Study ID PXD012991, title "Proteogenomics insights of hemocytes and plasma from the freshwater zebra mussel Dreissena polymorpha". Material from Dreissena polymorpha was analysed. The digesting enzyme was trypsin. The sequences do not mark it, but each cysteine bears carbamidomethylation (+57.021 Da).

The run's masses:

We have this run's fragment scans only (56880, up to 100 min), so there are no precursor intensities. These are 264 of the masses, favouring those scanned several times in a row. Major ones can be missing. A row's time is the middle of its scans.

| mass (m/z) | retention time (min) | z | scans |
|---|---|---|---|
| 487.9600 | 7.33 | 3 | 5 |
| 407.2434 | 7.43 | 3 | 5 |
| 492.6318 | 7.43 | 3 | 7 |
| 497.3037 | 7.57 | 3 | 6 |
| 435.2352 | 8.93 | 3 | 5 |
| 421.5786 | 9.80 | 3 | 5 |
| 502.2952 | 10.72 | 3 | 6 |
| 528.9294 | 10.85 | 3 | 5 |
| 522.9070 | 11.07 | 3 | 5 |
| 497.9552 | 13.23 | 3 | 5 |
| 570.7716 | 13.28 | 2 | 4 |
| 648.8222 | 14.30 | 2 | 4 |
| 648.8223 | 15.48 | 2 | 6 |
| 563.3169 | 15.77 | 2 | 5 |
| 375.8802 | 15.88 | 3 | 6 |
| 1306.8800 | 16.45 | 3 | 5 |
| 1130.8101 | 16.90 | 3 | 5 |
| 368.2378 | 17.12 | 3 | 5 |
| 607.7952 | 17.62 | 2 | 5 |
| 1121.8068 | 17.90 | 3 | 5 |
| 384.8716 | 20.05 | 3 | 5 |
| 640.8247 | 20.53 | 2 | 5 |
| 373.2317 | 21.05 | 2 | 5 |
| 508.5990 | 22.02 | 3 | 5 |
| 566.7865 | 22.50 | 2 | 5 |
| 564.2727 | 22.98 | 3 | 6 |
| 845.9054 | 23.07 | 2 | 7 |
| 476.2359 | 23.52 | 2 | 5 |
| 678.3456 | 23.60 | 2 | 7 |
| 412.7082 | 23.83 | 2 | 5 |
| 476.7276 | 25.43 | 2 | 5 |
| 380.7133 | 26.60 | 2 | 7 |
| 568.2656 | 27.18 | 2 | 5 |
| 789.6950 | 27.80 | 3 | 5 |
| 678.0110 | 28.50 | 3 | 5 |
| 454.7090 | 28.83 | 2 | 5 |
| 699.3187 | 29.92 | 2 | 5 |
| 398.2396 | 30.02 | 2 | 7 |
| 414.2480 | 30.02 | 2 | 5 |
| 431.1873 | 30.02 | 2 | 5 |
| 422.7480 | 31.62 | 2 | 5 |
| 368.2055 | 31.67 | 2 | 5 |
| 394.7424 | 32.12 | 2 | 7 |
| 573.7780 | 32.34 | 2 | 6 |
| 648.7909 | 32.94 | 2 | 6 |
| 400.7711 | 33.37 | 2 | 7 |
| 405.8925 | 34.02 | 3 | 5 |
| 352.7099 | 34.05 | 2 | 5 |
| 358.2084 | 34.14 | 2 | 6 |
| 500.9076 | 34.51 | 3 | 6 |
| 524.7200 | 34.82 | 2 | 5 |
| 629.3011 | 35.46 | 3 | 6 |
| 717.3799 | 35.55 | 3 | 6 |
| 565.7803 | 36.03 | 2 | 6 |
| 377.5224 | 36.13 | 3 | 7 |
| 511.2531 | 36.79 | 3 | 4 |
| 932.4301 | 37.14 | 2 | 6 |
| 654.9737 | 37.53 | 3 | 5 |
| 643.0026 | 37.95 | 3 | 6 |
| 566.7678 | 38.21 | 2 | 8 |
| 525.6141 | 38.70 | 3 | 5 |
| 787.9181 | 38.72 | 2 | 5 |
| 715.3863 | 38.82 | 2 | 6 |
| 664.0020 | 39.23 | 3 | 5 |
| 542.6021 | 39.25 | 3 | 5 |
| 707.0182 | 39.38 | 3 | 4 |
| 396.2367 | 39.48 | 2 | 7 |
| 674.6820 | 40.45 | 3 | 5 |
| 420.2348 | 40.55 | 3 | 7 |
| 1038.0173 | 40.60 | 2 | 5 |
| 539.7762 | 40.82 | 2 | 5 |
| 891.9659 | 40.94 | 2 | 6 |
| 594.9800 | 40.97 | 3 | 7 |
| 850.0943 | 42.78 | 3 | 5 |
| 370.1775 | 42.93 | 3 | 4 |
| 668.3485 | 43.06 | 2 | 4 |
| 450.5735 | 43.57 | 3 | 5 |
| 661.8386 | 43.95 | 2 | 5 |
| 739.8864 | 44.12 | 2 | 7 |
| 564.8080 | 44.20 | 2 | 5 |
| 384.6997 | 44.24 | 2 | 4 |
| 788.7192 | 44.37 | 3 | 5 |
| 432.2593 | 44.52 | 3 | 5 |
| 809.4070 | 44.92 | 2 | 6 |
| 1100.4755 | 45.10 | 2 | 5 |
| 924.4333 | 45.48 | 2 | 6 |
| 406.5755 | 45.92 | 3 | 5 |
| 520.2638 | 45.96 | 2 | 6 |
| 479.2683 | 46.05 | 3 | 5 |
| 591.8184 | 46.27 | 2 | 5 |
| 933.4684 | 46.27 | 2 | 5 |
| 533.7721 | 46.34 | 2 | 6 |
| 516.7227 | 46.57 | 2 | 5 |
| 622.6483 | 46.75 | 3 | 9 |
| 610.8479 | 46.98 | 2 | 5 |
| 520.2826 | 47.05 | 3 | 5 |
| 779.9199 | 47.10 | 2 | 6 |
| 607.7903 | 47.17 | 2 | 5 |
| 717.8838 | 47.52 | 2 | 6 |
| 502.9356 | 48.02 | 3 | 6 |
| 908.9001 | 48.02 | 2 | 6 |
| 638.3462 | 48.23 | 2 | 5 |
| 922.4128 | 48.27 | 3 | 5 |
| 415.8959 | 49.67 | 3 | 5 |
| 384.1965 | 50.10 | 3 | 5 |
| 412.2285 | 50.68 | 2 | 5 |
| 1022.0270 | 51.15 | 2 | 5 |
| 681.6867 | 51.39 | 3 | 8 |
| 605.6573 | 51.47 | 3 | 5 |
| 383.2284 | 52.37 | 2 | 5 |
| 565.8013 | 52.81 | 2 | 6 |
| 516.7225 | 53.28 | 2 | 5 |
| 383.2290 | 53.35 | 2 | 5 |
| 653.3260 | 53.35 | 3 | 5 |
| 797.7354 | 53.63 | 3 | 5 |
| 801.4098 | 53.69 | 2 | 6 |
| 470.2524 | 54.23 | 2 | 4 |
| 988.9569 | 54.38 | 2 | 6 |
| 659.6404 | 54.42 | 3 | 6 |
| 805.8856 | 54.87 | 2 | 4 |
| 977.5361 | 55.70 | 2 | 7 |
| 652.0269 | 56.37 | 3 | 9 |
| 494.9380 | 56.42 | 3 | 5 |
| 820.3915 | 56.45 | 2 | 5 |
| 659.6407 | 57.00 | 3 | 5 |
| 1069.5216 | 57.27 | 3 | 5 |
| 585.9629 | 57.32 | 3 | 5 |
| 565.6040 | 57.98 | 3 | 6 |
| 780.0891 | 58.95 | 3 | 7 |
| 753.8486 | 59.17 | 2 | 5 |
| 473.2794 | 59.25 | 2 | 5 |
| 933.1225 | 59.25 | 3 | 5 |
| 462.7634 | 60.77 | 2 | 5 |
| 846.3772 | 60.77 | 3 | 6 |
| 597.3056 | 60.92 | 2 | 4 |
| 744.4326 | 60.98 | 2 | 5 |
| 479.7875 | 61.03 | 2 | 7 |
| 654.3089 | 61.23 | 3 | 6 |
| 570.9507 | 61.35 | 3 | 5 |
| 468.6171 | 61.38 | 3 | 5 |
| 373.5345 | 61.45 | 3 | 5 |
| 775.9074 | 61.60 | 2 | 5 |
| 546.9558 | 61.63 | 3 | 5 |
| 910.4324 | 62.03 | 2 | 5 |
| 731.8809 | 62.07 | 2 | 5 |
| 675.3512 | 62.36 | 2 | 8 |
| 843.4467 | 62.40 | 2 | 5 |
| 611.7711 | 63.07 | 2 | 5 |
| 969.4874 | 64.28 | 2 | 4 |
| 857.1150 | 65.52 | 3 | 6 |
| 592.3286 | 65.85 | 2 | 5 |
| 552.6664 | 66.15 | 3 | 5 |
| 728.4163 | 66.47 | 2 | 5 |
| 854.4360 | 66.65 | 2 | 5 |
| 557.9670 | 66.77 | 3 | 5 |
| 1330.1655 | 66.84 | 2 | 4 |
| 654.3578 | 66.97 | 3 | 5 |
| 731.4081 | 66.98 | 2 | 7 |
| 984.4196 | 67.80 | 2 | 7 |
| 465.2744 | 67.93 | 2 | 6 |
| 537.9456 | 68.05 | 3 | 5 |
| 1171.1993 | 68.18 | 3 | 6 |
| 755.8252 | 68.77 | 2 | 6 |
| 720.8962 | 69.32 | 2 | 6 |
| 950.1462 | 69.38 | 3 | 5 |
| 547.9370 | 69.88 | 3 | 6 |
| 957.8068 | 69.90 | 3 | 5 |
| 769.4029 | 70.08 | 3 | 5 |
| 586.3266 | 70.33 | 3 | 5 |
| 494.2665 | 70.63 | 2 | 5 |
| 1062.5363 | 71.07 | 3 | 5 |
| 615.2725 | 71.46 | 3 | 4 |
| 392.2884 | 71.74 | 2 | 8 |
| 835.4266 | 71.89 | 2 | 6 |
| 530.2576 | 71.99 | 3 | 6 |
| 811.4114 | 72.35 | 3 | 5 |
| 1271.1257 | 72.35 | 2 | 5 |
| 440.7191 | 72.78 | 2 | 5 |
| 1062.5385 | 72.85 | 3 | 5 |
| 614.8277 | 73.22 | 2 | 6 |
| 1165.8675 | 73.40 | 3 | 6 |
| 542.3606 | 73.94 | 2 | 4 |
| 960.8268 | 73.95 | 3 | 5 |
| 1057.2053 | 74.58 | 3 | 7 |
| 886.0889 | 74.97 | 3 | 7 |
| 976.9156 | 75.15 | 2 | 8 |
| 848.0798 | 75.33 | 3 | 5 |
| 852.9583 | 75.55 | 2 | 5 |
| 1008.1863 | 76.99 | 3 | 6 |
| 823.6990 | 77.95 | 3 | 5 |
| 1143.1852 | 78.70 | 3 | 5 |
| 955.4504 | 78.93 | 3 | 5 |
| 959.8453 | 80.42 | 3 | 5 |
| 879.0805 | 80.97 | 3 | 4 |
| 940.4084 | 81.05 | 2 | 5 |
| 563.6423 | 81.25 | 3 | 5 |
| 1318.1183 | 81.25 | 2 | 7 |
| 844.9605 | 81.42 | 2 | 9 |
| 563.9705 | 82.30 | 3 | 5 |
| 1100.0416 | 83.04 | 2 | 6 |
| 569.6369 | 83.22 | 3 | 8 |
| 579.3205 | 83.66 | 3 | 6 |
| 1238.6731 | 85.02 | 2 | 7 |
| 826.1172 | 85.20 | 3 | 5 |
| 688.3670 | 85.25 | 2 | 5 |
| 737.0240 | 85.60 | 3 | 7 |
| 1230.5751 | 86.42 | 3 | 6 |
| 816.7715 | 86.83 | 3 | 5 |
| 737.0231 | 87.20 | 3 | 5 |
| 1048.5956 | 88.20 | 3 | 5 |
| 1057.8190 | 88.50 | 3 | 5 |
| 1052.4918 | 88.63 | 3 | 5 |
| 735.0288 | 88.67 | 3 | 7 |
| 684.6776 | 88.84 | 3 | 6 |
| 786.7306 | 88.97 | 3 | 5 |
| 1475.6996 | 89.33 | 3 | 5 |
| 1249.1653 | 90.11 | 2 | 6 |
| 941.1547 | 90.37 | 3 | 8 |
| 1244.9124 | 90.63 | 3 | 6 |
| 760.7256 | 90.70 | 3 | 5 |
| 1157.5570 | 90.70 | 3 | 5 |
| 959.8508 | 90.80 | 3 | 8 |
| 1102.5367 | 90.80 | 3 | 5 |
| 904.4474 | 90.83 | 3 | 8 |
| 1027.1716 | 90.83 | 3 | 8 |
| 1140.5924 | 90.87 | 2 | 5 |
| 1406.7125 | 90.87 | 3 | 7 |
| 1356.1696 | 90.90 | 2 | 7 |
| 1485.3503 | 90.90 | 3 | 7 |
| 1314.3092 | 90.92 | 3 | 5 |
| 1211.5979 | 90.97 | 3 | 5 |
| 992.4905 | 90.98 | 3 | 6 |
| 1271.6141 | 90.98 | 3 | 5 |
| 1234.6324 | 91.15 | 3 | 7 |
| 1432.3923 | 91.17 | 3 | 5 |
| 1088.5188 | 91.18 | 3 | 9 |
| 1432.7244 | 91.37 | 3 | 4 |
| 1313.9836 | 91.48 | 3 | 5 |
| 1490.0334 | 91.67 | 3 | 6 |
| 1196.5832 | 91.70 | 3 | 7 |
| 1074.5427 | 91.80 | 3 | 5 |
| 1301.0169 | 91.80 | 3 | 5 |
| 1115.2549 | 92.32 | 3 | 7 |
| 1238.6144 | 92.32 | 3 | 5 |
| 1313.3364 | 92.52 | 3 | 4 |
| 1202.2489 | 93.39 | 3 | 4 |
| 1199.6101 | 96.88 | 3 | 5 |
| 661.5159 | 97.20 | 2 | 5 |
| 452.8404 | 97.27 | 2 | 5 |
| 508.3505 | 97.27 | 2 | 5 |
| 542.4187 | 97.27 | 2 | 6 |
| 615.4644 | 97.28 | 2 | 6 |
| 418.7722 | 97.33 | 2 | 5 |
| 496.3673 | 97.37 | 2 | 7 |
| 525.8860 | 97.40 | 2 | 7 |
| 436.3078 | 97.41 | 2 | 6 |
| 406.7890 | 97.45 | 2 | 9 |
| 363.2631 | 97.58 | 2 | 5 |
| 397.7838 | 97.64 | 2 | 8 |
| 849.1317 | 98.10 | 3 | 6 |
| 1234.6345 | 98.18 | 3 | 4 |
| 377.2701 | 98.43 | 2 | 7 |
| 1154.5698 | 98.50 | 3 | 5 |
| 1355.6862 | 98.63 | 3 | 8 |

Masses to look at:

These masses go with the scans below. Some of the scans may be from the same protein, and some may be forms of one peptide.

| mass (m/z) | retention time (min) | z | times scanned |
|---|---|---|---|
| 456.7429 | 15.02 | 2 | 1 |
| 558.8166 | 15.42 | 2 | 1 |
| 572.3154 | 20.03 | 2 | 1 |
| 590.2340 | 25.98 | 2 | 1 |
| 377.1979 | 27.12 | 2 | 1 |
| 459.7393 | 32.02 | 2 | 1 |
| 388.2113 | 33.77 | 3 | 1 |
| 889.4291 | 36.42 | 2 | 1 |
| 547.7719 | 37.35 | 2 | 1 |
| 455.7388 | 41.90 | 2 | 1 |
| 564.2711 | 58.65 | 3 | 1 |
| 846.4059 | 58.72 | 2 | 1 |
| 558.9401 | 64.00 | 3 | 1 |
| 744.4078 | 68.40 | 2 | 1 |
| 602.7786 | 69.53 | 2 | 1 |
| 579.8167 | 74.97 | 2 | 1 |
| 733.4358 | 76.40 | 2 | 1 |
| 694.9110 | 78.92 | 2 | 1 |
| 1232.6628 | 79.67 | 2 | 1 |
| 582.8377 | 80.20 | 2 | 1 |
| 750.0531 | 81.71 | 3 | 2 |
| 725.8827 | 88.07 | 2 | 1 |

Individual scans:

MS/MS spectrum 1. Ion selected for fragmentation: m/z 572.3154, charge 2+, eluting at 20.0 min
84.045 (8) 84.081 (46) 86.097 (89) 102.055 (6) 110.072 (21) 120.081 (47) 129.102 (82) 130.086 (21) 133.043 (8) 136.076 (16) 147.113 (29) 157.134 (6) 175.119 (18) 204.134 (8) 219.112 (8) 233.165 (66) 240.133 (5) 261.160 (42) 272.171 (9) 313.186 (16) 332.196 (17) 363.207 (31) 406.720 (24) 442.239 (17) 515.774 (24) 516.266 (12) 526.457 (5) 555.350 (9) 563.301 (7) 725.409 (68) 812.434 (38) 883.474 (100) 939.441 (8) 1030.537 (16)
Assigned peaks: Imm-K-17 at 84.081, Imm-L/I at 86.097, Imm-F at 120.081, y1 at 175.119, FA internal at 219.112, a2 at 233.165, b2 at 261.160, y2 at 272.171, b3 at 332.196, y6(2+) at 363.207, y7(2+) at 406.720, y8(2+) at 442.239, y9(2+) at 515.774, y6 at 725.409, y7 at 812.434, y8 at 883.474, y9 at 1030.537
Leading candidate: IFASPNKNPR (probable)
Source protein: Heat shock 70 kDa protein 12A (DPMN_014597, A0A9D4N9N1)

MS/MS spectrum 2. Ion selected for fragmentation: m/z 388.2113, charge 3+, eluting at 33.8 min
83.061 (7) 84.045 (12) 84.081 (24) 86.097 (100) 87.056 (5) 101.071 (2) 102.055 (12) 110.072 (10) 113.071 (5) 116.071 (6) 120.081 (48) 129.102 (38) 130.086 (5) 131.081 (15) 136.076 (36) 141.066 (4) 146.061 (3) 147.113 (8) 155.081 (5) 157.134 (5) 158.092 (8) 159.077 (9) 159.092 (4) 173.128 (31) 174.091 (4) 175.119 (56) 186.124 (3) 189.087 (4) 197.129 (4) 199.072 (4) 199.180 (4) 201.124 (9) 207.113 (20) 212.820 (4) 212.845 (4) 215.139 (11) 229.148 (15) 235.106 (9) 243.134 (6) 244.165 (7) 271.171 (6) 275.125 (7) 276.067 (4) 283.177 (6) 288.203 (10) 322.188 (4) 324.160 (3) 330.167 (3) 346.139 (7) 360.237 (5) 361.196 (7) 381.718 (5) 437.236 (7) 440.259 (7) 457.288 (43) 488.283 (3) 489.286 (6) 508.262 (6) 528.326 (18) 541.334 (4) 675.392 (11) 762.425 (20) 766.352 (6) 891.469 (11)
Assigned peaks: Imm-E-18 at 84.045, Imm-K-17 at 84.081, Imm-L/I at 86.097, Imm-E at 102.055, Imm-F at 120.081, a2 at 131.081, b2-18 at 141.066, PG internal at 155.081, y1-17 at 158.092, b2 at 159.077, SI-28 internal at 173.128, y1 at 175.119, GK internal at 186.124, SI internal at 201.124, SF-28 internal at 207.113, IE-28 internal at 215.139, y4(2+) at 229.148, SF internal at 235.106, IE internal at 243.134, a3 at 244.165, PGK internal at 283.177, SIE internal at 330.167, y3 at 360.237, y7(2+) at 381.718, y8-18(2+) at 437.236, y4-17 at 440.259, y4 at 457.288, y5 at 528.326, y6 at 675.392, y7 at 762.425, y8 at 891.469
Leading candidate: ASIESFAPGKR (confident)
Source protein: Heat shock 70 kDa protein 12A (DPMN_014597, A0A9D4N9N1)

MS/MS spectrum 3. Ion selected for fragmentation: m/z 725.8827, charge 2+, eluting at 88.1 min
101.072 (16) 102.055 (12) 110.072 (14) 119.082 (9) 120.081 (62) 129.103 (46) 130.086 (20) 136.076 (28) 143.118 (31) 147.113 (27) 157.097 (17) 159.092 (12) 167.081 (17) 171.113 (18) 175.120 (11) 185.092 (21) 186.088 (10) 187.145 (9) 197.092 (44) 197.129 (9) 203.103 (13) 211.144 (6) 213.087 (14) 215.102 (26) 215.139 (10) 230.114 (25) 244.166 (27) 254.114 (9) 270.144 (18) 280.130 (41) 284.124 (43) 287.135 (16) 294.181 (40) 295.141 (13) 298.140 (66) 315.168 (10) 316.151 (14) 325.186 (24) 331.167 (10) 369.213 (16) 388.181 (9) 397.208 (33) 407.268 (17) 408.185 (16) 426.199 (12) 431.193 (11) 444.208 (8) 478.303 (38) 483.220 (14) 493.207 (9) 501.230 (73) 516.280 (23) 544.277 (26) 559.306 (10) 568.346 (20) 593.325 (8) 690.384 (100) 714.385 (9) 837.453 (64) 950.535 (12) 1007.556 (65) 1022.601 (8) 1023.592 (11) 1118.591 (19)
Assigned peaks: Imm-Q at 101.072, Imm-F at 120.081, y1-18 at 129.103, y1-17 at 130.086, GL-28 internal at 143.118, y1 at 147.113, GL internal at 171.113, PD-28 internal at 185.092, QG internal at 186.088, b2-18 at 197.092, TT internal at 203.103, PD internal at 213.087, b2 at 215.102, TQ internal at 230.114, PDA internal at 284.124, TQG internal at 287.135, y2 at 294.181, b3-18 at 298.140, b3 at 316.151, TTQG internal at 388.181, PDAL internal at 397.208, y3 at 407.268, b4-18 at 426.199, FPDA internal at 431.193, b4 at 444.208, y4 at 478.303, b5-18 at 483.220, b5 at 501.230, PDALF internal at 544.277, y10-18(2+) at 559.306, y5 at 593.325, y6 at 690.384, y7 at 837.453, y8 at 950.535, y9 at 1007.556, y10-17 at 1118.591
Leading candidate: (ac)-ATTQGLFPDALFK (confident)
Source protein: Bax inhibitor 1 (DPMN_128658, A0A9D4H1A5)

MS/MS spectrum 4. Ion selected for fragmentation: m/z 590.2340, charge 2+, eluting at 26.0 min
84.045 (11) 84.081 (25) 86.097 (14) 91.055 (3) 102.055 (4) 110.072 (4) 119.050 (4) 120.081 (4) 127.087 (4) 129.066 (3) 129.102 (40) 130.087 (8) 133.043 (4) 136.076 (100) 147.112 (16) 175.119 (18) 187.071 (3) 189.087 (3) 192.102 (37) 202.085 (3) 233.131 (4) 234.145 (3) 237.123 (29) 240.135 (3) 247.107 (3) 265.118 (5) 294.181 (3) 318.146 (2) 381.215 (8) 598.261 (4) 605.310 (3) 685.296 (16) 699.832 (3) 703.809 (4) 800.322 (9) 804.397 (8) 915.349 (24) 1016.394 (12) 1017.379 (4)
Assigned peaks: Imm-K-17 at 84.081, Imm-F at 120.081, y1-18 at 129.102, y1-17 at 130.087, Imm-C(cam) at 133.043, Imm-Y at 136.076, y1 at 147.112, a2 at 237.123, b2-18 at 247.107, b2 at 265.118, y2 at 294.181, y3 at 381.215, y5 at 598.261, y6 at 685.296, y7 at 800.322, y8 at 915.349, y9 at 1016.394
Leading candidate: YTDDSGCSFK (confident)
Source protein: Heat shock 70 kDa protein 12A (DPMN_014597, A0A9D4N9N1)

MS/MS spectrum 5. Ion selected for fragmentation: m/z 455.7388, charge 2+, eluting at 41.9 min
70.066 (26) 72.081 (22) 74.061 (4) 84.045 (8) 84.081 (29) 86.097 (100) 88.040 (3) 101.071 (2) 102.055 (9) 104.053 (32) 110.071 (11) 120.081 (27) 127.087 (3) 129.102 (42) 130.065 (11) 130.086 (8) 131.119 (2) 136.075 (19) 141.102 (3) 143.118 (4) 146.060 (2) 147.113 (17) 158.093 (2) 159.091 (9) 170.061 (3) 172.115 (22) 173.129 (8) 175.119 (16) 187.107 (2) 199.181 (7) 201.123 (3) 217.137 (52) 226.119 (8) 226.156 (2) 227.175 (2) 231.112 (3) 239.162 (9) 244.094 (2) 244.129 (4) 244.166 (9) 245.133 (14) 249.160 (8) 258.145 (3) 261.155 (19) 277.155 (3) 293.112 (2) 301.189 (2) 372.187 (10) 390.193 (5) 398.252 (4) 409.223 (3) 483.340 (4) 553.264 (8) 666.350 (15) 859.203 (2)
Assigned peaks: Imm-E-18 at 84.045, Imm-K-17 at 84.081, Imm-L/I at 86.097, Imm-E at 102.055, Imm-M at 104.053, y1-18 at 129.102, y1-17 at 130.086, Imm-Y at 136.075, y1 at 147.113, LL-28 internal at 199.181, a2 at 217.137, LL internal at 227.175, EN internal at 244.094, y2-17 at 244.129, b2 at 245.133, LY-28 internal at 249.160, y2 at 261.155, LY internal at 277.155, YE internal at 293.112, y3-18 at 372.187, y3 at 390.193, y4 at 553.264, y5 at 666.350
Leading candidate: MLLYENK (confident)
Source protein: Heat shock 70 kDa protein 12A (DPMN_014597, A0A9D4N9N1)

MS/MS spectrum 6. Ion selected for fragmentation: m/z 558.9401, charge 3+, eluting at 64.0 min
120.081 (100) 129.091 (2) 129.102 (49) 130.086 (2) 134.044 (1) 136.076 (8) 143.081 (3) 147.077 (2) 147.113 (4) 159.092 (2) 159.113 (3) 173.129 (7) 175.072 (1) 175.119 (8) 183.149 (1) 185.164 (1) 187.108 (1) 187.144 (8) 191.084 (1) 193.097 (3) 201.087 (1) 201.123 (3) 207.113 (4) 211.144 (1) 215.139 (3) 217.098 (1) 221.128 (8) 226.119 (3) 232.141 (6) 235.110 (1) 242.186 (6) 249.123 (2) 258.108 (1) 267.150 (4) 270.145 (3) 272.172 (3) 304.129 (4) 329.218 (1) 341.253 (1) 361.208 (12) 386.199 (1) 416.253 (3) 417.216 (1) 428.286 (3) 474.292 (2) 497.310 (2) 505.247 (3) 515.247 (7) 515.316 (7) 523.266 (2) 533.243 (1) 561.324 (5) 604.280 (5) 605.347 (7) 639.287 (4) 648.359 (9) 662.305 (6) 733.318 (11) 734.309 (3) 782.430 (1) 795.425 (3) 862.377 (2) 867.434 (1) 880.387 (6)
Assigned peaks: Imm-F at 120.081, y1 at 134.044, SS-28 internal at 147.077, SI-28 internal at 173.129, SS internal at 175.072, a2 at 191.084, EA internal at 201.087, SI internal at 201.123, FS-28 internal at 207.113, FS-18 internal at 217.098, FS internal at 235.110, IK internal at 242.186, GEA internal at 258.108, SIK internal at 329.218, IKV internal at 341.253, y3 at 361.208, SSIK internal at 416.253, SIKV internal at 428.286, y4 at 474.292, a5 at 505.247, b5 at 533.243, y5 at 561.324, b6 at 604.280, y6 at 648.359, b7 at 733.318, y7 at 795.425, b8-18 at 862.377, b8 at 880.387
Leading candidate: SMKGEAEFFSSIKVD (confident)
Source protein: Uncharacterized protein (DPMN_158039, A0A9D4IPF3)

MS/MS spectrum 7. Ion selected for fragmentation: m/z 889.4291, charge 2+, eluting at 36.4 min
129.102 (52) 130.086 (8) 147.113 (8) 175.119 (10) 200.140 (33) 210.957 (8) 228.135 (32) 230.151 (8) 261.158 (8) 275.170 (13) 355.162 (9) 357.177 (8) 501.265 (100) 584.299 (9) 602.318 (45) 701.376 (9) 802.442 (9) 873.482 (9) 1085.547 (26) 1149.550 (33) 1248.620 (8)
Assigned peaks: y1-18 at 129.102, y1-17 at 130.086, y1 at 147.113, a2 at 200.140, b2 at 228.135, y2 at 275.170, PEQ internal at 355.162, y4 at 501.265, y5-18 at 584.299, y5 at 602.318, y6 at 701.376, y7 at 802.442, y8 at 873.482, y10-64 at 1085.547, y10 at 1149.550, y11 at 1248.620
Leading candidate: LNSTNVEM(ox)ATVTPEQK (probable)
Source protein: Proteasome subunit alpha type (DPMN_004024, A0A9D4RSL6)

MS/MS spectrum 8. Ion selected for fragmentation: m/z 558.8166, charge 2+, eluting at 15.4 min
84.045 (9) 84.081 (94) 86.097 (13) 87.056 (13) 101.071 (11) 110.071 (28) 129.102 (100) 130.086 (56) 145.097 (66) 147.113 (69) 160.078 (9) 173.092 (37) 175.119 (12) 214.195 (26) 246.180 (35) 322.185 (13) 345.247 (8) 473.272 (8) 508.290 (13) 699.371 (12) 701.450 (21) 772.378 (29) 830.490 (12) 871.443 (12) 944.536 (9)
Assigned peaks: Imm-E-18 at 84.045, Imm-K-17 at 84.081, Imm-N at 87.056, y1-18 at 129.102, y1-17 at 130.086, a2 at 145.097, y1 at 147.113, b2 at 173.092, y2 at 246.180, y3 at 345.247, y9(2+) at 508.290, y6 at 701.450, b7 at 772.378, y7 at 830.490, b8 at 871.443, y8 at 944.536
Leading candidate: TANEKEVVVK (confident)
Source protein: Heat shock 70 kDa protein 12A (DPMN_014597, A0A9D4N9N1)

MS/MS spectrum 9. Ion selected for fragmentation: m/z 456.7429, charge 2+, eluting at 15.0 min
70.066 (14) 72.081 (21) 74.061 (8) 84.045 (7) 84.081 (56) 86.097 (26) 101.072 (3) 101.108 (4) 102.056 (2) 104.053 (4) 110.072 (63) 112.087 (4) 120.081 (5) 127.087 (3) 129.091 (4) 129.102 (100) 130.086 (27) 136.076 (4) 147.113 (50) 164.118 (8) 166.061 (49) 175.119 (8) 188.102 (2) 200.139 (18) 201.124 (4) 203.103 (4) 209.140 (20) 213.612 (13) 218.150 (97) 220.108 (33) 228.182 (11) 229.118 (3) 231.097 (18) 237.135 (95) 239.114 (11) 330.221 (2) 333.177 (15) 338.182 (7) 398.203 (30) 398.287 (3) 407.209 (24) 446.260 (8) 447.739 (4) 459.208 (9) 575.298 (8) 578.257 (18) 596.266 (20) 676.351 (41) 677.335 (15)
Assigned peaks: Imm-V at 72.081, Imm-T at 74.061, Imm-E-18 at 84.045, Imm-K-17 at 84.081, Imm-L/I at 86.097, Imm-K at 101.108, Imm-E at 102.056, Imm-H at 110.072, y1-18 at 129.102, y1-17 at 130.086, y1 at 147.113, y2-18 at 200.139, y2-17 at 201.124, TE-28 internal at 203.103, a2 at 209.140, y2 at 218.150, LD internal at 229.118, TE internal at 231.097, b2 at 237.135, HT internal at 239.114, y3 at 333.177, b3 at 338.182, y7-18(2+) at 398.203, y7(2+) at 407.209, y4 at 446.260, precursor-18(2+) at 447.739, TELD internal at 459.208, y5 at 575.298, y6 at 676.351
Leading candidate: VHTELDAK (confident)
Source protein: Complement component 1 Q subcomponent-binding protein, mitochondrial (DPMN_009224, A0A9D4MZ78)

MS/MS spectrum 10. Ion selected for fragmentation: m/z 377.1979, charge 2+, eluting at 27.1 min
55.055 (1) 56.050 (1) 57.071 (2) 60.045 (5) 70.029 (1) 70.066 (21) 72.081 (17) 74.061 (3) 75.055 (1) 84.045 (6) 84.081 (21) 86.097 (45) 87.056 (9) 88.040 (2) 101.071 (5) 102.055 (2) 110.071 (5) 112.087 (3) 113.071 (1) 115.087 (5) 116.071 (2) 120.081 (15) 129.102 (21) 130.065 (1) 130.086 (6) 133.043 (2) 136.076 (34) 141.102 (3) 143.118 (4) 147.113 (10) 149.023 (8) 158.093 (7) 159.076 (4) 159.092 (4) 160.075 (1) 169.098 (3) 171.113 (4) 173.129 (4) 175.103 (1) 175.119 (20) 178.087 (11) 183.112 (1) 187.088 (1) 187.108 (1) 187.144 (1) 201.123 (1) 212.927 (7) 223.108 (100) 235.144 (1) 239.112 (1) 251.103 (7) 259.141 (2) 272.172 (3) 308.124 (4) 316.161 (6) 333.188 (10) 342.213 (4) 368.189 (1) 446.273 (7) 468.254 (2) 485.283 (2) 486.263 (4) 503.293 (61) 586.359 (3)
Assigned peaks: a1 at 60.045, Imm-T at 74.061, Imm-L/I at 86.097, Imm-R-17 at 112.087, Imm-Y at 136.076, GL-28 internal at 143.118, y1-17 at 158.093, GT internal at 159.076, GL internal at 171.113, y1 at 175.119, a2 at 223.108, b2 at 251.103, y2-17 at 259.141, b3 at 308.124, y3-17 at 316.161, y3 at 333.188, precursor-18(2+) at 368.189, y4 at 446.273, y5-18 at 485.283, y5-17 at 486.263, y5 at 503.293
Leading candidate: SYGLGTR (likely)
Source protein: leucine--tRNA ligase (DPMN_112863, A0A9D4KH66), if the peptide is right

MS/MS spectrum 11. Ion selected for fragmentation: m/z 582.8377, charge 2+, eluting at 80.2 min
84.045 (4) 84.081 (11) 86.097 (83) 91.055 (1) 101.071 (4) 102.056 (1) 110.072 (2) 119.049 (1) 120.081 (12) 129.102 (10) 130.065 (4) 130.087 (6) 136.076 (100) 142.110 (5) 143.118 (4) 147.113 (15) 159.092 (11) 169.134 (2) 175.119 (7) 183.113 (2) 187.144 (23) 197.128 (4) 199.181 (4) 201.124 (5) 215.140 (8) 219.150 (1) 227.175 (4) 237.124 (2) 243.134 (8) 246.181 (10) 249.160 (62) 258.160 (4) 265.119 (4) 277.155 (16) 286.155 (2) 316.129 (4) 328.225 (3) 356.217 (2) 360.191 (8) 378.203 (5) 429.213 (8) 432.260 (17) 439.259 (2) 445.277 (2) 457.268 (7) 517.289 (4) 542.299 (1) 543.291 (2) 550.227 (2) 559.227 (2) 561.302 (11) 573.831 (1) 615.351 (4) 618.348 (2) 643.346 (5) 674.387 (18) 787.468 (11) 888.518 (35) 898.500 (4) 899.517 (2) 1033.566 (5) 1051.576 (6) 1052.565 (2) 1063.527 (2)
Assigned peaks: Imm-E-18 at 84.045, Imm-K-17 at 84.081, Imm-L/I at 86.097, Imm-E at 102.056, y1-18 at 129.102, y1-17 at 130.087, Imm-Y at 136.076, y1 at 147.113, Imm-W at 159.092, TL-28 internal at 187.144, TL-18 internal at 197.128, LL-28 internal at 199.181, TL internal at 215.140, LL internal at 227.175, YT-28 internal at 237.124, LE internal at 243.134, y2 at 246.181, a2 at 249.160, WV-28 internal at 258.160, YT internal at 265.119, b2 at 277.155, WV internal at 286.155, EW internal at 316.129, TLL internal at 328.225, LLE internal at 356.217, b3-18 at 360.191, b3 at 378.203, LEW internal at 429.213, y3 at 432.260, TLLE internal at 457.268, y8-18(2+) at 517.289, LLEW internal at 542.299, y4-18 at 543.291, y4 at 561.302, precursor-18(2+) at 573.831, y5 at 674.387, y6 at 787.468, y7 at 888.518, y8-18 at 1033.566, y8 at 1051.576
Leading candidate: LYTLLEWVK (confident)
Source protein: leucine--tRNA ligase (DPMN_112863, A0A9D4KH66)

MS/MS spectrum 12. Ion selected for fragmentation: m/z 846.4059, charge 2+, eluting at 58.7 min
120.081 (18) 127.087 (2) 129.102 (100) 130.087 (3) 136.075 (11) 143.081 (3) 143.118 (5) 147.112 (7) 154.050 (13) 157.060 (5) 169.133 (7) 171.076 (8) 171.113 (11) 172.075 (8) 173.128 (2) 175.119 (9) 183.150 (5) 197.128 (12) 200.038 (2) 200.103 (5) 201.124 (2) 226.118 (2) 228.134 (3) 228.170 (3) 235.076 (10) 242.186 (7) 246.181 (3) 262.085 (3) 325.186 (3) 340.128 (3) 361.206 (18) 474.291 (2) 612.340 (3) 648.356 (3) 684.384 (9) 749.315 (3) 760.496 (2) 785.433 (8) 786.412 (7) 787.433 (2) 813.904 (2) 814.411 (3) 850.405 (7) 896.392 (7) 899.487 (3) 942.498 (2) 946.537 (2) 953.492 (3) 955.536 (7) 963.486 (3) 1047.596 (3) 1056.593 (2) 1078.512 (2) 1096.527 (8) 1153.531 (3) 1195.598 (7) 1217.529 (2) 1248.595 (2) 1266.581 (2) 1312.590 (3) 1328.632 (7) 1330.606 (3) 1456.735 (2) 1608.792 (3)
Assigned peaks: Imm-F at 120.081, b2-64 at 171.076, b2 at 235.076, y3 at 361.206, y4 at 474.291, y6 at 648.356, b7 at 749.315, precursor-64(2+) at 813.904, precursor-64(2+) M+1 at 814.411, b8 at 896.392, y8 at 942.498, b11 at 1217.529, b12-18 at 1312.590, y12 at 1328.632, b12 at 1330.606, y13 at 1456.735
Leading candidate: SM(ox)KGEAEFFSSIKVD picked at isotope +1 (confident)
Source protein: Uncharacterized protein (DPMN_158039, A0A9D4IPF3)

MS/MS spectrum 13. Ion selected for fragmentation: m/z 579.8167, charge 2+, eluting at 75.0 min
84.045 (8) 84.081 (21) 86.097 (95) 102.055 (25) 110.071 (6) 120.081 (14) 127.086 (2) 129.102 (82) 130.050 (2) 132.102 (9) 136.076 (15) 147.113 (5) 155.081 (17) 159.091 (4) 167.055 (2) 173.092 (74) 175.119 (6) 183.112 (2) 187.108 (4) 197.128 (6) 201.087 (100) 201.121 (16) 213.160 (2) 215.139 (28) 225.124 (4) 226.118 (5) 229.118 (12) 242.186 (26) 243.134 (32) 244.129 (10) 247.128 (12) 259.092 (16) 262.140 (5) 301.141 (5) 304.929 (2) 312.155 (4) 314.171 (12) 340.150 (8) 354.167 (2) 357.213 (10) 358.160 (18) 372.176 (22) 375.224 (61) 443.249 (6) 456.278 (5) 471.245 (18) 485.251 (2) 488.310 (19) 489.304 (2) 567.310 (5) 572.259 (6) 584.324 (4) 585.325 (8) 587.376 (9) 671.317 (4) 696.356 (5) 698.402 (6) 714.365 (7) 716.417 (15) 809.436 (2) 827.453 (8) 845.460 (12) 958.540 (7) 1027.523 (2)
Assigned peaks: Imm-E-18 at 84.045, Imm-K-17 at 84.081, Imm-L/I at 86.097, Imm-E at 102.055, y1 at 132.102, a2 at 173.092, b2 at 201.087, VI internal at 213.160, EL-28 internal at 215.139, EL-18 internal at 225.124, y2-18 at 229.118, IK internal at 242.186, EL internal at 243.134, KD internal at 244.129, y2 at 247.128, EE internal at 259.092, b3 at 314.171, EEV-18 internal at 340.150, ELE-18 internal at 354.167, y3-18 at 357.213, EEV internal at 358.160, ELE internal at 372.176, y3 at 375.224, VIKD internal at 456.278, LEEV internal at 471.245, y4 at 488.310, b5 at 572.259, y5 at 587.376, b6 at 671.317, y6-18 at 698.402, y6 at 716.417, y7-18 at 827.453, y7 at 845.460, y8 at 958.540, b9 at 1027.523
Leading candidate: AELEEVIKDI (confident)
Source protein: Proteasome subunit alpha type (DPMN_004024, A0A9D4RSL6)

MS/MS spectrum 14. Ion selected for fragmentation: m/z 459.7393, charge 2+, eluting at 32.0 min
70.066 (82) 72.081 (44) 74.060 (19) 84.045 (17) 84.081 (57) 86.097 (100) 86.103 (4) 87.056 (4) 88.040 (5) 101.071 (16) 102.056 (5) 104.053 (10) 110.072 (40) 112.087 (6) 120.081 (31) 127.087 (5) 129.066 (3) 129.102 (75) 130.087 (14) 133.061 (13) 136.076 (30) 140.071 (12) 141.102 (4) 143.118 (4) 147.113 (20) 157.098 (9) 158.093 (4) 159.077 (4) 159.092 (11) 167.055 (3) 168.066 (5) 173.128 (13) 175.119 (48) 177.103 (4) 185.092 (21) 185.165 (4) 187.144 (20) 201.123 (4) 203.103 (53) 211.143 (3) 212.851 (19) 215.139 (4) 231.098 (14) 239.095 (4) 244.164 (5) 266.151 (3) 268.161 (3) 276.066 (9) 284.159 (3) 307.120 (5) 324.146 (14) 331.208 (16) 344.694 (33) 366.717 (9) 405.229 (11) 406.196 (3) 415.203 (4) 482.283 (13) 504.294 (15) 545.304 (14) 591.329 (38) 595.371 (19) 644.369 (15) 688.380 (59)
Assigned peaks: Imm-P at 70.066, Imm-V at 72.081, a1 at 74.060, Imm-E-18 at 84.045, Imm-E at 102.056, Imm-M at 104.053, Imm-R-17 at 112.087, y1-17 at 158.093, y1 at 175.119, a2 at 203.103, b2 at 231.098, PSV-18 internal at 266.151, PSV internal at 284.159, y6(2+) at 344.694, y3 at 405.229, PSVM internal at 415.203, y4 at 504.294, y5 at 591.329, y6 at 688.380
Leading candidate: TEPSVMVR (confident)
Source protein: leucine--tRNA ligase (DPMN_112863, A0A9D4KH66)

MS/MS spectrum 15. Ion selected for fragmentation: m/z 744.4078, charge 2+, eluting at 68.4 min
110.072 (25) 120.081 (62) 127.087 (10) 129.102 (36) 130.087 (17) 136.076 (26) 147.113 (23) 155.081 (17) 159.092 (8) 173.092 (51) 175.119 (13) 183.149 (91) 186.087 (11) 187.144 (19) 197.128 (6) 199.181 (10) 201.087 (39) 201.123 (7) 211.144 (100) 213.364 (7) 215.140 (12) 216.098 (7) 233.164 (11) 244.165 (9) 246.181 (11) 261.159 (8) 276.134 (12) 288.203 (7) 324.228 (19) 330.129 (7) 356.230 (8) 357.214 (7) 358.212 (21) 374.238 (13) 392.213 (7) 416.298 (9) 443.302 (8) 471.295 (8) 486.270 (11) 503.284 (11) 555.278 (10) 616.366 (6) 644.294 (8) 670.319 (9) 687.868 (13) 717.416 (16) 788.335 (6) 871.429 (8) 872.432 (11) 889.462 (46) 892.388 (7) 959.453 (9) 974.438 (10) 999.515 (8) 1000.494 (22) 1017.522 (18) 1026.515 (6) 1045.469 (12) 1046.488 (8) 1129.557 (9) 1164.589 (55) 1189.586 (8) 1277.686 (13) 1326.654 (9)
Assigned peaks: Imm-F at 120.081, y1-18 at 129.102, y1-17 at 130.087, y1 at 147.113, a2 at 183.149, QG internal at 186.087, TL-28 internal at 187.144, TL-18 internal at 197.128, b2 at 211.144, TL internal at 215.140, IF-28 internal at 233.164, y2 at 246.181, IF internal at 261.159, FQ internal at 276.134, b3 at 324.228, y3-18 at 356.230, y3-17 at 357.214, PIF internal at 358.212, y3 at 374.238, a4 at 443.302, b4 at 471.295, PIFQ internal at 486.270, y4 at 503.284, y5 at 616.366, y12(2+) at 687.868, y6 at 717.416, y8-17 at 872.432, y8 at 889.462, y9-18 at 999.515, y9-17 at 1000.494, y9 at 1017.522, y10 at 1164.589
Leading candidate: LPIFQGDTLEQVK (confident)
Source protein: leucine--tRNA ligase (DPMN_112863, A0A9D4KH66)

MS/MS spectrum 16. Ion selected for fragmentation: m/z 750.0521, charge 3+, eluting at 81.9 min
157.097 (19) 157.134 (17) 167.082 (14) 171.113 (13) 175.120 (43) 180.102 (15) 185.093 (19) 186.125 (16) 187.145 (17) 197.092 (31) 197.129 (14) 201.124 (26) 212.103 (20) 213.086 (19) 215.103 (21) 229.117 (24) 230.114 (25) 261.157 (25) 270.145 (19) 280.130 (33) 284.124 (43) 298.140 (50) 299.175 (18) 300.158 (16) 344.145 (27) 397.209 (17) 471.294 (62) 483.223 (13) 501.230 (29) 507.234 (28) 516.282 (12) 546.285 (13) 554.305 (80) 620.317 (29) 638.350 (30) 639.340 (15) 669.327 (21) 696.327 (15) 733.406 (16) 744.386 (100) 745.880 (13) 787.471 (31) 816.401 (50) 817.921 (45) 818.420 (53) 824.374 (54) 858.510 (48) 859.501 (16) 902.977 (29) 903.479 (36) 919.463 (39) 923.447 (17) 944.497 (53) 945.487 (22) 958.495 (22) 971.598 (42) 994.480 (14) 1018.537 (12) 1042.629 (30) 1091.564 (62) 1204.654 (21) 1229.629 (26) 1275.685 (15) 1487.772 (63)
Against scan 3, the neutral mass is about 797.38 Da heavier. Shared peaks include that scan's b2 and b5. Moved by the same mass: that scan's y1 to 944.497 (y7 here), y2 to 1091.564 (y8 here), y3 to 1204.654 (y9 here), y4 to 1275.685 (y10 here), y6 to 1487.772 (y12 here).
Assigned peaks: GL internal at 171.113, y1 at 175.120, PD-28 internal at 185.093, b2-18 at 197.092, TQ-18 internal at 212.103, PD internal at 213.086, b2 at 215.103, TQ internal at 230.114, PDA internal at 284.124, b3-18 at 298.140, DAL internal at 300.158, PDAL internal at 397.209, b5-18 at 483.223, b5 at 501.230, y8(2+) at 546.285, y4 at 554.305, y10(2+) at 638.350, y5 at 669.327, y12(2+) at 744.386, y6 at 816.401, y13(2+) at 817.921, y13(2+) M+1 at 818.420, y15(2+) at 902.977, y15(2+) M+1 at 903.479, y7 at 944.497, y16-17(2+) at 958.495, y8 at 1091.564, y9 at 1204.654, y10 at 1275.685, y12 at 1487.772
Leading candidate: (ac)-ATTQGLFPDALFKFDHLER (confident)
Source protein: Bax inhibitor 1 (DPMN_128658, A0A9D4H1A5)

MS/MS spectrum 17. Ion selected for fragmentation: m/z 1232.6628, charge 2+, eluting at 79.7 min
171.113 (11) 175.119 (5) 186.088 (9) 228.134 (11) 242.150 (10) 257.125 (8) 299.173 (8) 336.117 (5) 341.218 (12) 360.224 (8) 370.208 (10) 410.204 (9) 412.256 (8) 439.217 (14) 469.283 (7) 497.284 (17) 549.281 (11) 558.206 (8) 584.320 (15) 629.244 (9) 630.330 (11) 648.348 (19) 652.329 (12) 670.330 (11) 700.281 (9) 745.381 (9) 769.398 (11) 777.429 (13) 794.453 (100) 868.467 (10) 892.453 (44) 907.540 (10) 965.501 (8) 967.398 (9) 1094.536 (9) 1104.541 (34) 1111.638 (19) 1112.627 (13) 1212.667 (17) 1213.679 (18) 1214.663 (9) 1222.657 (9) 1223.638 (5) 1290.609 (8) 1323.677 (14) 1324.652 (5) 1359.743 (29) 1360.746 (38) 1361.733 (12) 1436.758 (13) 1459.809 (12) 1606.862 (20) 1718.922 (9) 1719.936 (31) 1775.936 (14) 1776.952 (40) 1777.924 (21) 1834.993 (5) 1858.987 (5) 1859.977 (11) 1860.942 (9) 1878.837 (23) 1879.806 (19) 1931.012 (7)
Assigned peaks: b3 at 341.218, b4 at 412.256, y3 at 439.217, y5 at 652.329, b7 at 745.381, y8 at 965.501, y9 at 1094.536, y11 at 1323.677, y12 at 1436.758, y14 at 1606.862, y15 at 1719.936, y16 at 1834.993
Leading candidate: LINAAFDLGIITKEEALNVYEK (probable)
Source protein: Uncharacterized protein (DPMN_158039, A0A9D4IPF3)

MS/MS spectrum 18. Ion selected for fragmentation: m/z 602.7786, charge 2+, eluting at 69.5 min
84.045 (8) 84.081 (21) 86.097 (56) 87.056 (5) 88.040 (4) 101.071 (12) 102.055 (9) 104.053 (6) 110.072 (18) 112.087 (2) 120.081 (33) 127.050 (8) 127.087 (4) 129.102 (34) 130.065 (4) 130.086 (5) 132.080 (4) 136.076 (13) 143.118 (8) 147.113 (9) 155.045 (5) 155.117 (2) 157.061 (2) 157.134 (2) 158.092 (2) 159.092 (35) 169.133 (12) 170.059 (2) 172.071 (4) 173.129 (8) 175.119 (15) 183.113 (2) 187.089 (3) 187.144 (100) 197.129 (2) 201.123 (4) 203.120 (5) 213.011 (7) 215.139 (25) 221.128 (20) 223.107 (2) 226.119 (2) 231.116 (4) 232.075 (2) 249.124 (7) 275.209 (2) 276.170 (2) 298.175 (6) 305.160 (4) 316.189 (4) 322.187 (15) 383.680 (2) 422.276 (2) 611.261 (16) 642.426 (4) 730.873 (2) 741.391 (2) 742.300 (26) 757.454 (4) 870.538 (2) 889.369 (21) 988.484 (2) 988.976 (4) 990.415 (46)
Assigned peaks: Imm-E-18 at 84.045, Imm-L/I at 86.097, Imm-E at 102.055, Imm-M at 104.053, Imm-R-17 at 112.087, Imm-F at 120.081, y1-17 at 158.092, y1 at 175.119, a2 at 187.144, b2-18 at 197.129, b2 at 215.139, TF-28 internal at 221.128, TF internal at 249.124, b3-18 at 298.175, y2-17 at 305.160, b3 at 316.189, y2 at 322.187, y4 at 611.261, y5 at 742.300, y6 at 889.369, y7 at 990.415
Leading candidate: TLTFMCEFR (confident)
Source protein: Complement component 1 Q subcomponent-binding protein, mitochondrial (DPMN_009224, A0A9D4MZ78)

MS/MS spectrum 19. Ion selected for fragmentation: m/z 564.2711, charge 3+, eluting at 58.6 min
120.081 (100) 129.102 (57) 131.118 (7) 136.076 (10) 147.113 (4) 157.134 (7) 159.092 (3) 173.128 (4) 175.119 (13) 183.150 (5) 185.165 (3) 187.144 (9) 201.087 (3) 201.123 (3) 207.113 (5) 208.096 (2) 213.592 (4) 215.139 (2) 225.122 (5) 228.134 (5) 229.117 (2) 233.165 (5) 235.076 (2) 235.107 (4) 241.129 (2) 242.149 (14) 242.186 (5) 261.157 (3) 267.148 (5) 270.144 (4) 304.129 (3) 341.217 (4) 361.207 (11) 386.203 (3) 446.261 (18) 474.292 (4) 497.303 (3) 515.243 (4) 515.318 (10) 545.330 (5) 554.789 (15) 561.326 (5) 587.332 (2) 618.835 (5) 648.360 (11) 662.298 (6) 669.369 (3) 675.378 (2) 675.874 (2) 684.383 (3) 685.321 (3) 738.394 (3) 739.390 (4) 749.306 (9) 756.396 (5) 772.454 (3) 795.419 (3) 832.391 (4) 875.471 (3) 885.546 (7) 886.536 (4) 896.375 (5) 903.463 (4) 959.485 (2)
Compared with scan 6, this peptide measures about 15.99 Da heavier. Recurring here: that scan's y3, y4, y5, y6 and y7. Moved by the same mass: scan 6's b7 to 749.306, b8 to 896.375.
Assigned peaks: Imm-F at 120.081, b2 at 235.076, y3 at 361.207, KGEA internal at 386.203, y4 at 474.292, y5 at 561.326, y6 at 648.360, b7 at 749.306, y7 at 795.419, b8 at 896.375
Leading candidate: SM(ox)KGEAEFFSSIKVD (confident)
Source protein: Uncharacterized protein (DPMN_158039, A0A9D4IPF3)

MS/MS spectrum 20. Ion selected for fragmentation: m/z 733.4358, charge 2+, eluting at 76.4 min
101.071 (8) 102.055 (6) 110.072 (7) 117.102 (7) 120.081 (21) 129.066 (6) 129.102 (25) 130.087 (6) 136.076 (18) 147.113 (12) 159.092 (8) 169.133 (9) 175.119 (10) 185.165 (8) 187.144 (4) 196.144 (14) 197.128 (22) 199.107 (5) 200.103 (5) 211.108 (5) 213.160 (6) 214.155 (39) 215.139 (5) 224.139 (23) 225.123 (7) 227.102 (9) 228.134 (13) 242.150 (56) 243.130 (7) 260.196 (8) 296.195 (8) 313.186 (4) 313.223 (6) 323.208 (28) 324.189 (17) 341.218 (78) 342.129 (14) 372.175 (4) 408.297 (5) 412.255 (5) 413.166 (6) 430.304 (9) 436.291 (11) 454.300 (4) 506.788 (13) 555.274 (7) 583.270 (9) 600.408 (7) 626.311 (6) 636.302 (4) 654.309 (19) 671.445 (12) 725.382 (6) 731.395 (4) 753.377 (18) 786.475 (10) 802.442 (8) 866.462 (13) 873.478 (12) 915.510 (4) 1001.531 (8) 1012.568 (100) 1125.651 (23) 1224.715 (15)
Assigned peaks: a1 at 101.071, Imm-E at 102.055, AG internal at 129.066, y1-18 at 129.102, y1-17 at 130.087, y1 at 147.113, LV-28 internal at 185.165, PE-28 internal at 199.107, LV internal at 213.160, a2 at 214.155, b2-18 at 224.139, b2-17 at 225.123, PE internal at 227.102, b2 at 242.150, y2 at 260.196, AGLA internal at 313.186, a3 at 313.223, b3-18 at 323.208, b3-17 at 324.189, b3 at 341.218, PED internal at 342.129, PEDA internal at 413.166, y4 at 430.304, b4-18 at 436.291, b4 at 454.300, y10(2+) at 506.788, PEDAGL internal at 583.270, y6 at 600.408, y7 at 671.445, y8 at 786.475, b8 at 866.462, y9 at 915.510, y10 at 1012.568, y11 at 1125.651, y12 at 1224.715
Leading candidate: QLVIPEDAGLAVLK (confident)
Source protein: Heat shock 70 kDa protein 12A (DPMN_014597, A0A9D4N9N1)

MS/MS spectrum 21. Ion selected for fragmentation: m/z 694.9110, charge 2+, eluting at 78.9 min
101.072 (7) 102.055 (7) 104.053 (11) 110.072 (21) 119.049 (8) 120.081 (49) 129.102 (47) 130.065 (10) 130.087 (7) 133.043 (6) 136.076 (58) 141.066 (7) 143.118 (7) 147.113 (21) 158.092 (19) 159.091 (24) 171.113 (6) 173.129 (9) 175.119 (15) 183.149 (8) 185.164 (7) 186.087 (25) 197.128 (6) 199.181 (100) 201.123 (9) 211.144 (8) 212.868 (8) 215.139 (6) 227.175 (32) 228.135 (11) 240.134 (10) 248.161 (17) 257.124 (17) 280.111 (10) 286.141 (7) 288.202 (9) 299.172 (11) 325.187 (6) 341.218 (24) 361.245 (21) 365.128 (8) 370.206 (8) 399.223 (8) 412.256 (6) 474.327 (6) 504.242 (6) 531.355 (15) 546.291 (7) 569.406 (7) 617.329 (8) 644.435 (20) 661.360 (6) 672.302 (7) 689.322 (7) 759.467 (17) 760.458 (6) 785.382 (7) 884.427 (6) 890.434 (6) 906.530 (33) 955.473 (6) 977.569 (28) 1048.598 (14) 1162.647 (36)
Against scan 17, this peptide measures about 1075.50 Da lighter. Shared peaks include that scan's b3 and b4. Moved by the same mass: scan 17's y12 to 361.245 (y3 here), y14 to 531.355 (y5 here), y15 to 644.435 (y6 here).
Assigned peaks: Imm-F at 120.081, y1-18 at 129.102, y1-17 at 130.087, LG-28 internal at 143.118, y1 at 147.113, NA-28 internal at 158.092, LG internal at 171.113, NA internal at 186.087, IT-18 internal at 197.128, a2 at 199.181, IT internal at 215.139, b2 at 227.175, IN internal at 228.135, y2 at 248.161, NAA internal at 257.124, DLG internal at 286.141, INA internal at 299.172, b3 at 341.218, y3 at 361.245, INAA internal at 370.206, DLGI internal at 399.223, b4 at 412.256, y4 at 474.327, y5 at 531.355, y6 at 644.435, y7 at 759.467, y8 at 906.530, y9 at 977.569, y10 at 1048.598, y11 at 1162.647
Leading candidate: LINAAFDLGIITK (confident)
Source protein: Uncharacterized protein (DPMN_158039, A0A9D4IPF3)

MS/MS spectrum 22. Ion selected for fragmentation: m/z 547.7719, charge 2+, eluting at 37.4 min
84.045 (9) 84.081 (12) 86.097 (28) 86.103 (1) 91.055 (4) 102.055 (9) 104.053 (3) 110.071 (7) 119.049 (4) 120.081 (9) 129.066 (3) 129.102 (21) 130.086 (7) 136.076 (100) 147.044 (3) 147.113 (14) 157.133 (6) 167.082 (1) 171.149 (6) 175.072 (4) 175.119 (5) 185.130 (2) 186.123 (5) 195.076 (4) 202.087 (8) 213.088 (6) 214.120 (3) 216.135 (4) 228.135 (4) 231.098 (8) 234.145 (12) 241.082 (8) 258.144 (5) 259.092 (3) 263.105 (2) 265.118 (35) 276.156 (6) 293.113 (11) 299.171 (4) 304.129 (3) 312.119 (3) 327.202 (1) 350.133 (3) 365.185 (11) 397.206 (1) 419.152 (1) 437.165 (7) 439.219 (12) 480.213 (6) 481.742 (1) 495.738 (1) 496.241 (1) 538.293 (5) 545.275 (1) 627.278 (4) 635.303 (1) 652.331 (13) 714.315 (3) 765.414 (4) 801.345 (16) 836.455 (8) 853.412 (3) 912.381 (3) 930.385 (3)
Assigned peaks: Imm-E-18 at 84.045, Imm-K-17 at 84.081, Imm-L/I at 86.097, a1 at 102.055, y1-18 at 129.102, y1-17 at 130.086, Imm-Y at 136.076, y1 at 147.113, AL-28 internal at 157.133, AL internal at 185.130, NV-28 internal at 186.123, NV internal at 214.120, LN internal at 228.135, a2 at 231.098, b2-18 at 241.082, y2-18 at 258.144, b2 at 259.092, y2 at 276.156, ALN internal at 299.171, b3-18 at 312.119, LNV internal at 327.202, y3 at 439.219, y4 at 538.293, y5-17 at 635.303, y5 at 652.331, y6 at 765.414, y7 at 836.455
Leading candidate: EEALNVYEK (confident)
Source protein: Uncharacterized protein (DPMN_158039, A0A9D4IPF3)
Another precursor seems to contribute: YESSFDMSK (2+), giving y2 at 234.145, b2 at 293.113, y3 at 365.185, y4 at 480.213, y5 at 627.278, y6 at 714.315, y7 at 801.345, y8 at 930.385

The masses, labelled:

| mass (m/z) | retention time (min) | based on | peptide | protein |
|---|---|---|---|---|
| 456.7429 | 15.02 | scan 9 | VHTELDAK | Complement component 1 Q subcomponent-binding protein, mitochondrial (A0A9D4MZ78) |
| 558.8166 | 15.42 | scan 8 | TANEKEVVVK | Heat shock 70 kDa protein 12A (A0A9D4N9N1) |
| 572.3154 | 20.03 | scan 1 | IFASPNKNPR | Heat shock 70 kDa protein 12A (A0A9D4N9N1) |
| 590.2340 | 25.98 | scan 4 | YTDDSGCSFK | Heat shock 70 kDa protein 12A (A0A9D4N9N1) |
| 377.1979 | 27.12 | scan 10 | SYGLGTR (uncertain) | leucine--tRNA ligase (A0A9D4KH66), if the peptide is right |
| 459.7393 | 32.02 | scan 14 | TEPSVMVR | leucine--tRNA ligase (A0A9D4KH66) |
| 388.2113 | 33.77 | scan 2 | ASIESFAPGKR | Heat shock 70 kDa protein 12A (A0A9D4N9N1) |
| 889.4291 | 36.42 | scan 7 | LNSTNVEM(ox)ATVTPEQK | Proteasome subunit alpha type (A0A9D4RSL6) |
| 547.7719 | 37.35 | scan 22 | EEALNVYEK | Uncharacterized protein (A0A9D4IPF3) |
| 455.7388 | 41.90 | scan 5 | MLLYENK | Heat shock 70 kDa protein 12A (A0A9D4N9N1) |
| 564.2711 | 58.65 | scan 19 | SM(ox)KGEAEFFSSIKVD | Uncharacterized protein (A0A9D4IPF3) |
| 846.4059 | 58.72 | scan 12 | SM(ox)KGEAEFFSSIKVD picked at isotope +1 | Uncharacterized protein (A0A9D4IPF3) |
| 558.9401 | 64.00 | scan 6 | SMKGEAEFFSSIKVD | Uncharacterized protein (A0A9D4IPF3) |
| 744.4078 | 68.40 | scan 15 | LPIFQGDTLEQVK | leucine--tRNA ligase (A0A9D4KH66) |
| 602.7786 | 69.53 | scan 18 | TLTFMCEFR | Complement component 1 Q subcomponent-binding protein, mitochondrial (A0A9D4MZ78) |
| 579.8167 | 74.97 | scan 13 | AELEEVIKDI | Proteasome subunit alpha type (A0A9D4RSL6) |
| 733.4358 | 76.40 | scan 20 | QLVIPEDAGLAVLK | Heat shock 70 kDa protein 12A (A0A9D4N9N1) |
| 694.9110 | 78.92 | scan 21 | LINAAFDLGIITK | Uncharacterized protein (A0A9D4IPF3) |
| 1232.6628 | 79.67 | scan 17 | LINAAFDLGIITKEEALNVYEK | Uncharacterized protein (A0A9D4IPF3) |
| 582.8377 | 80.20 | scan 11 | LYTLLEWVK | leucine--tRNA ligase (A0A9D4KH66) |
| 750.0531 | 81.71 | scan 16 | (ac)-ATTQGLFPDALFKFDHLER | Bax inhibitor 1 (A0A9D4H1A5) |
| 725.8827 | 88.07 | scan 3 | (ac)-ATTQGLFPDALFK | Bax inhibitor 1 (A0A9D4H1A5) |

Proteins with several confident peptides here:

- Scans 1, 2, 4, 5, 8 and 20: 6 peptides of Heat shock 70 kDa protein 12A (DPMN_014597, A0A9D4N9N1). These scans cover residues 107-113, 222-232, 426-439, 526-545 and 557-566 of its 595 residues.
- Scans 3 and 16: 2 peptides of Bax inhibitor 1 (DPMN_128658, A0A9D4H1A5). These scans cover residues 2-20 of its 234 residues.
- Scans 6, 12, 17, 19, 21 and 22: 4 peptides of Uncharacterized protein (DPMN_158039, A0A9D4IPF3). These scans cover residues 88-124 of its 124 residues.
- Scans 7 and 13: 2 peptides of Proteasome subunit alpha type (DPMN_004024, A0A9D4RSL6). These scans cover residues 210-225 and 232-241 of its 241 residues.
- Scans 9 and 18: 2 peptides of Complement component 1 Q subcomponent-binding protein, mitochondrial (DPMN_009224, A0A9D4MZ78). These scans cover residues 27-34 and 129-137 of its 233 residues.
- Scans 11, 14 and 15: 3 peptides of leucine--tRNA ligase (DPMN_112863, A0A9D4KH66). These scans cover residues 766-774, 1057-1064 and 1079-1091 of its 1170 residues. Scan 10 may belong here too.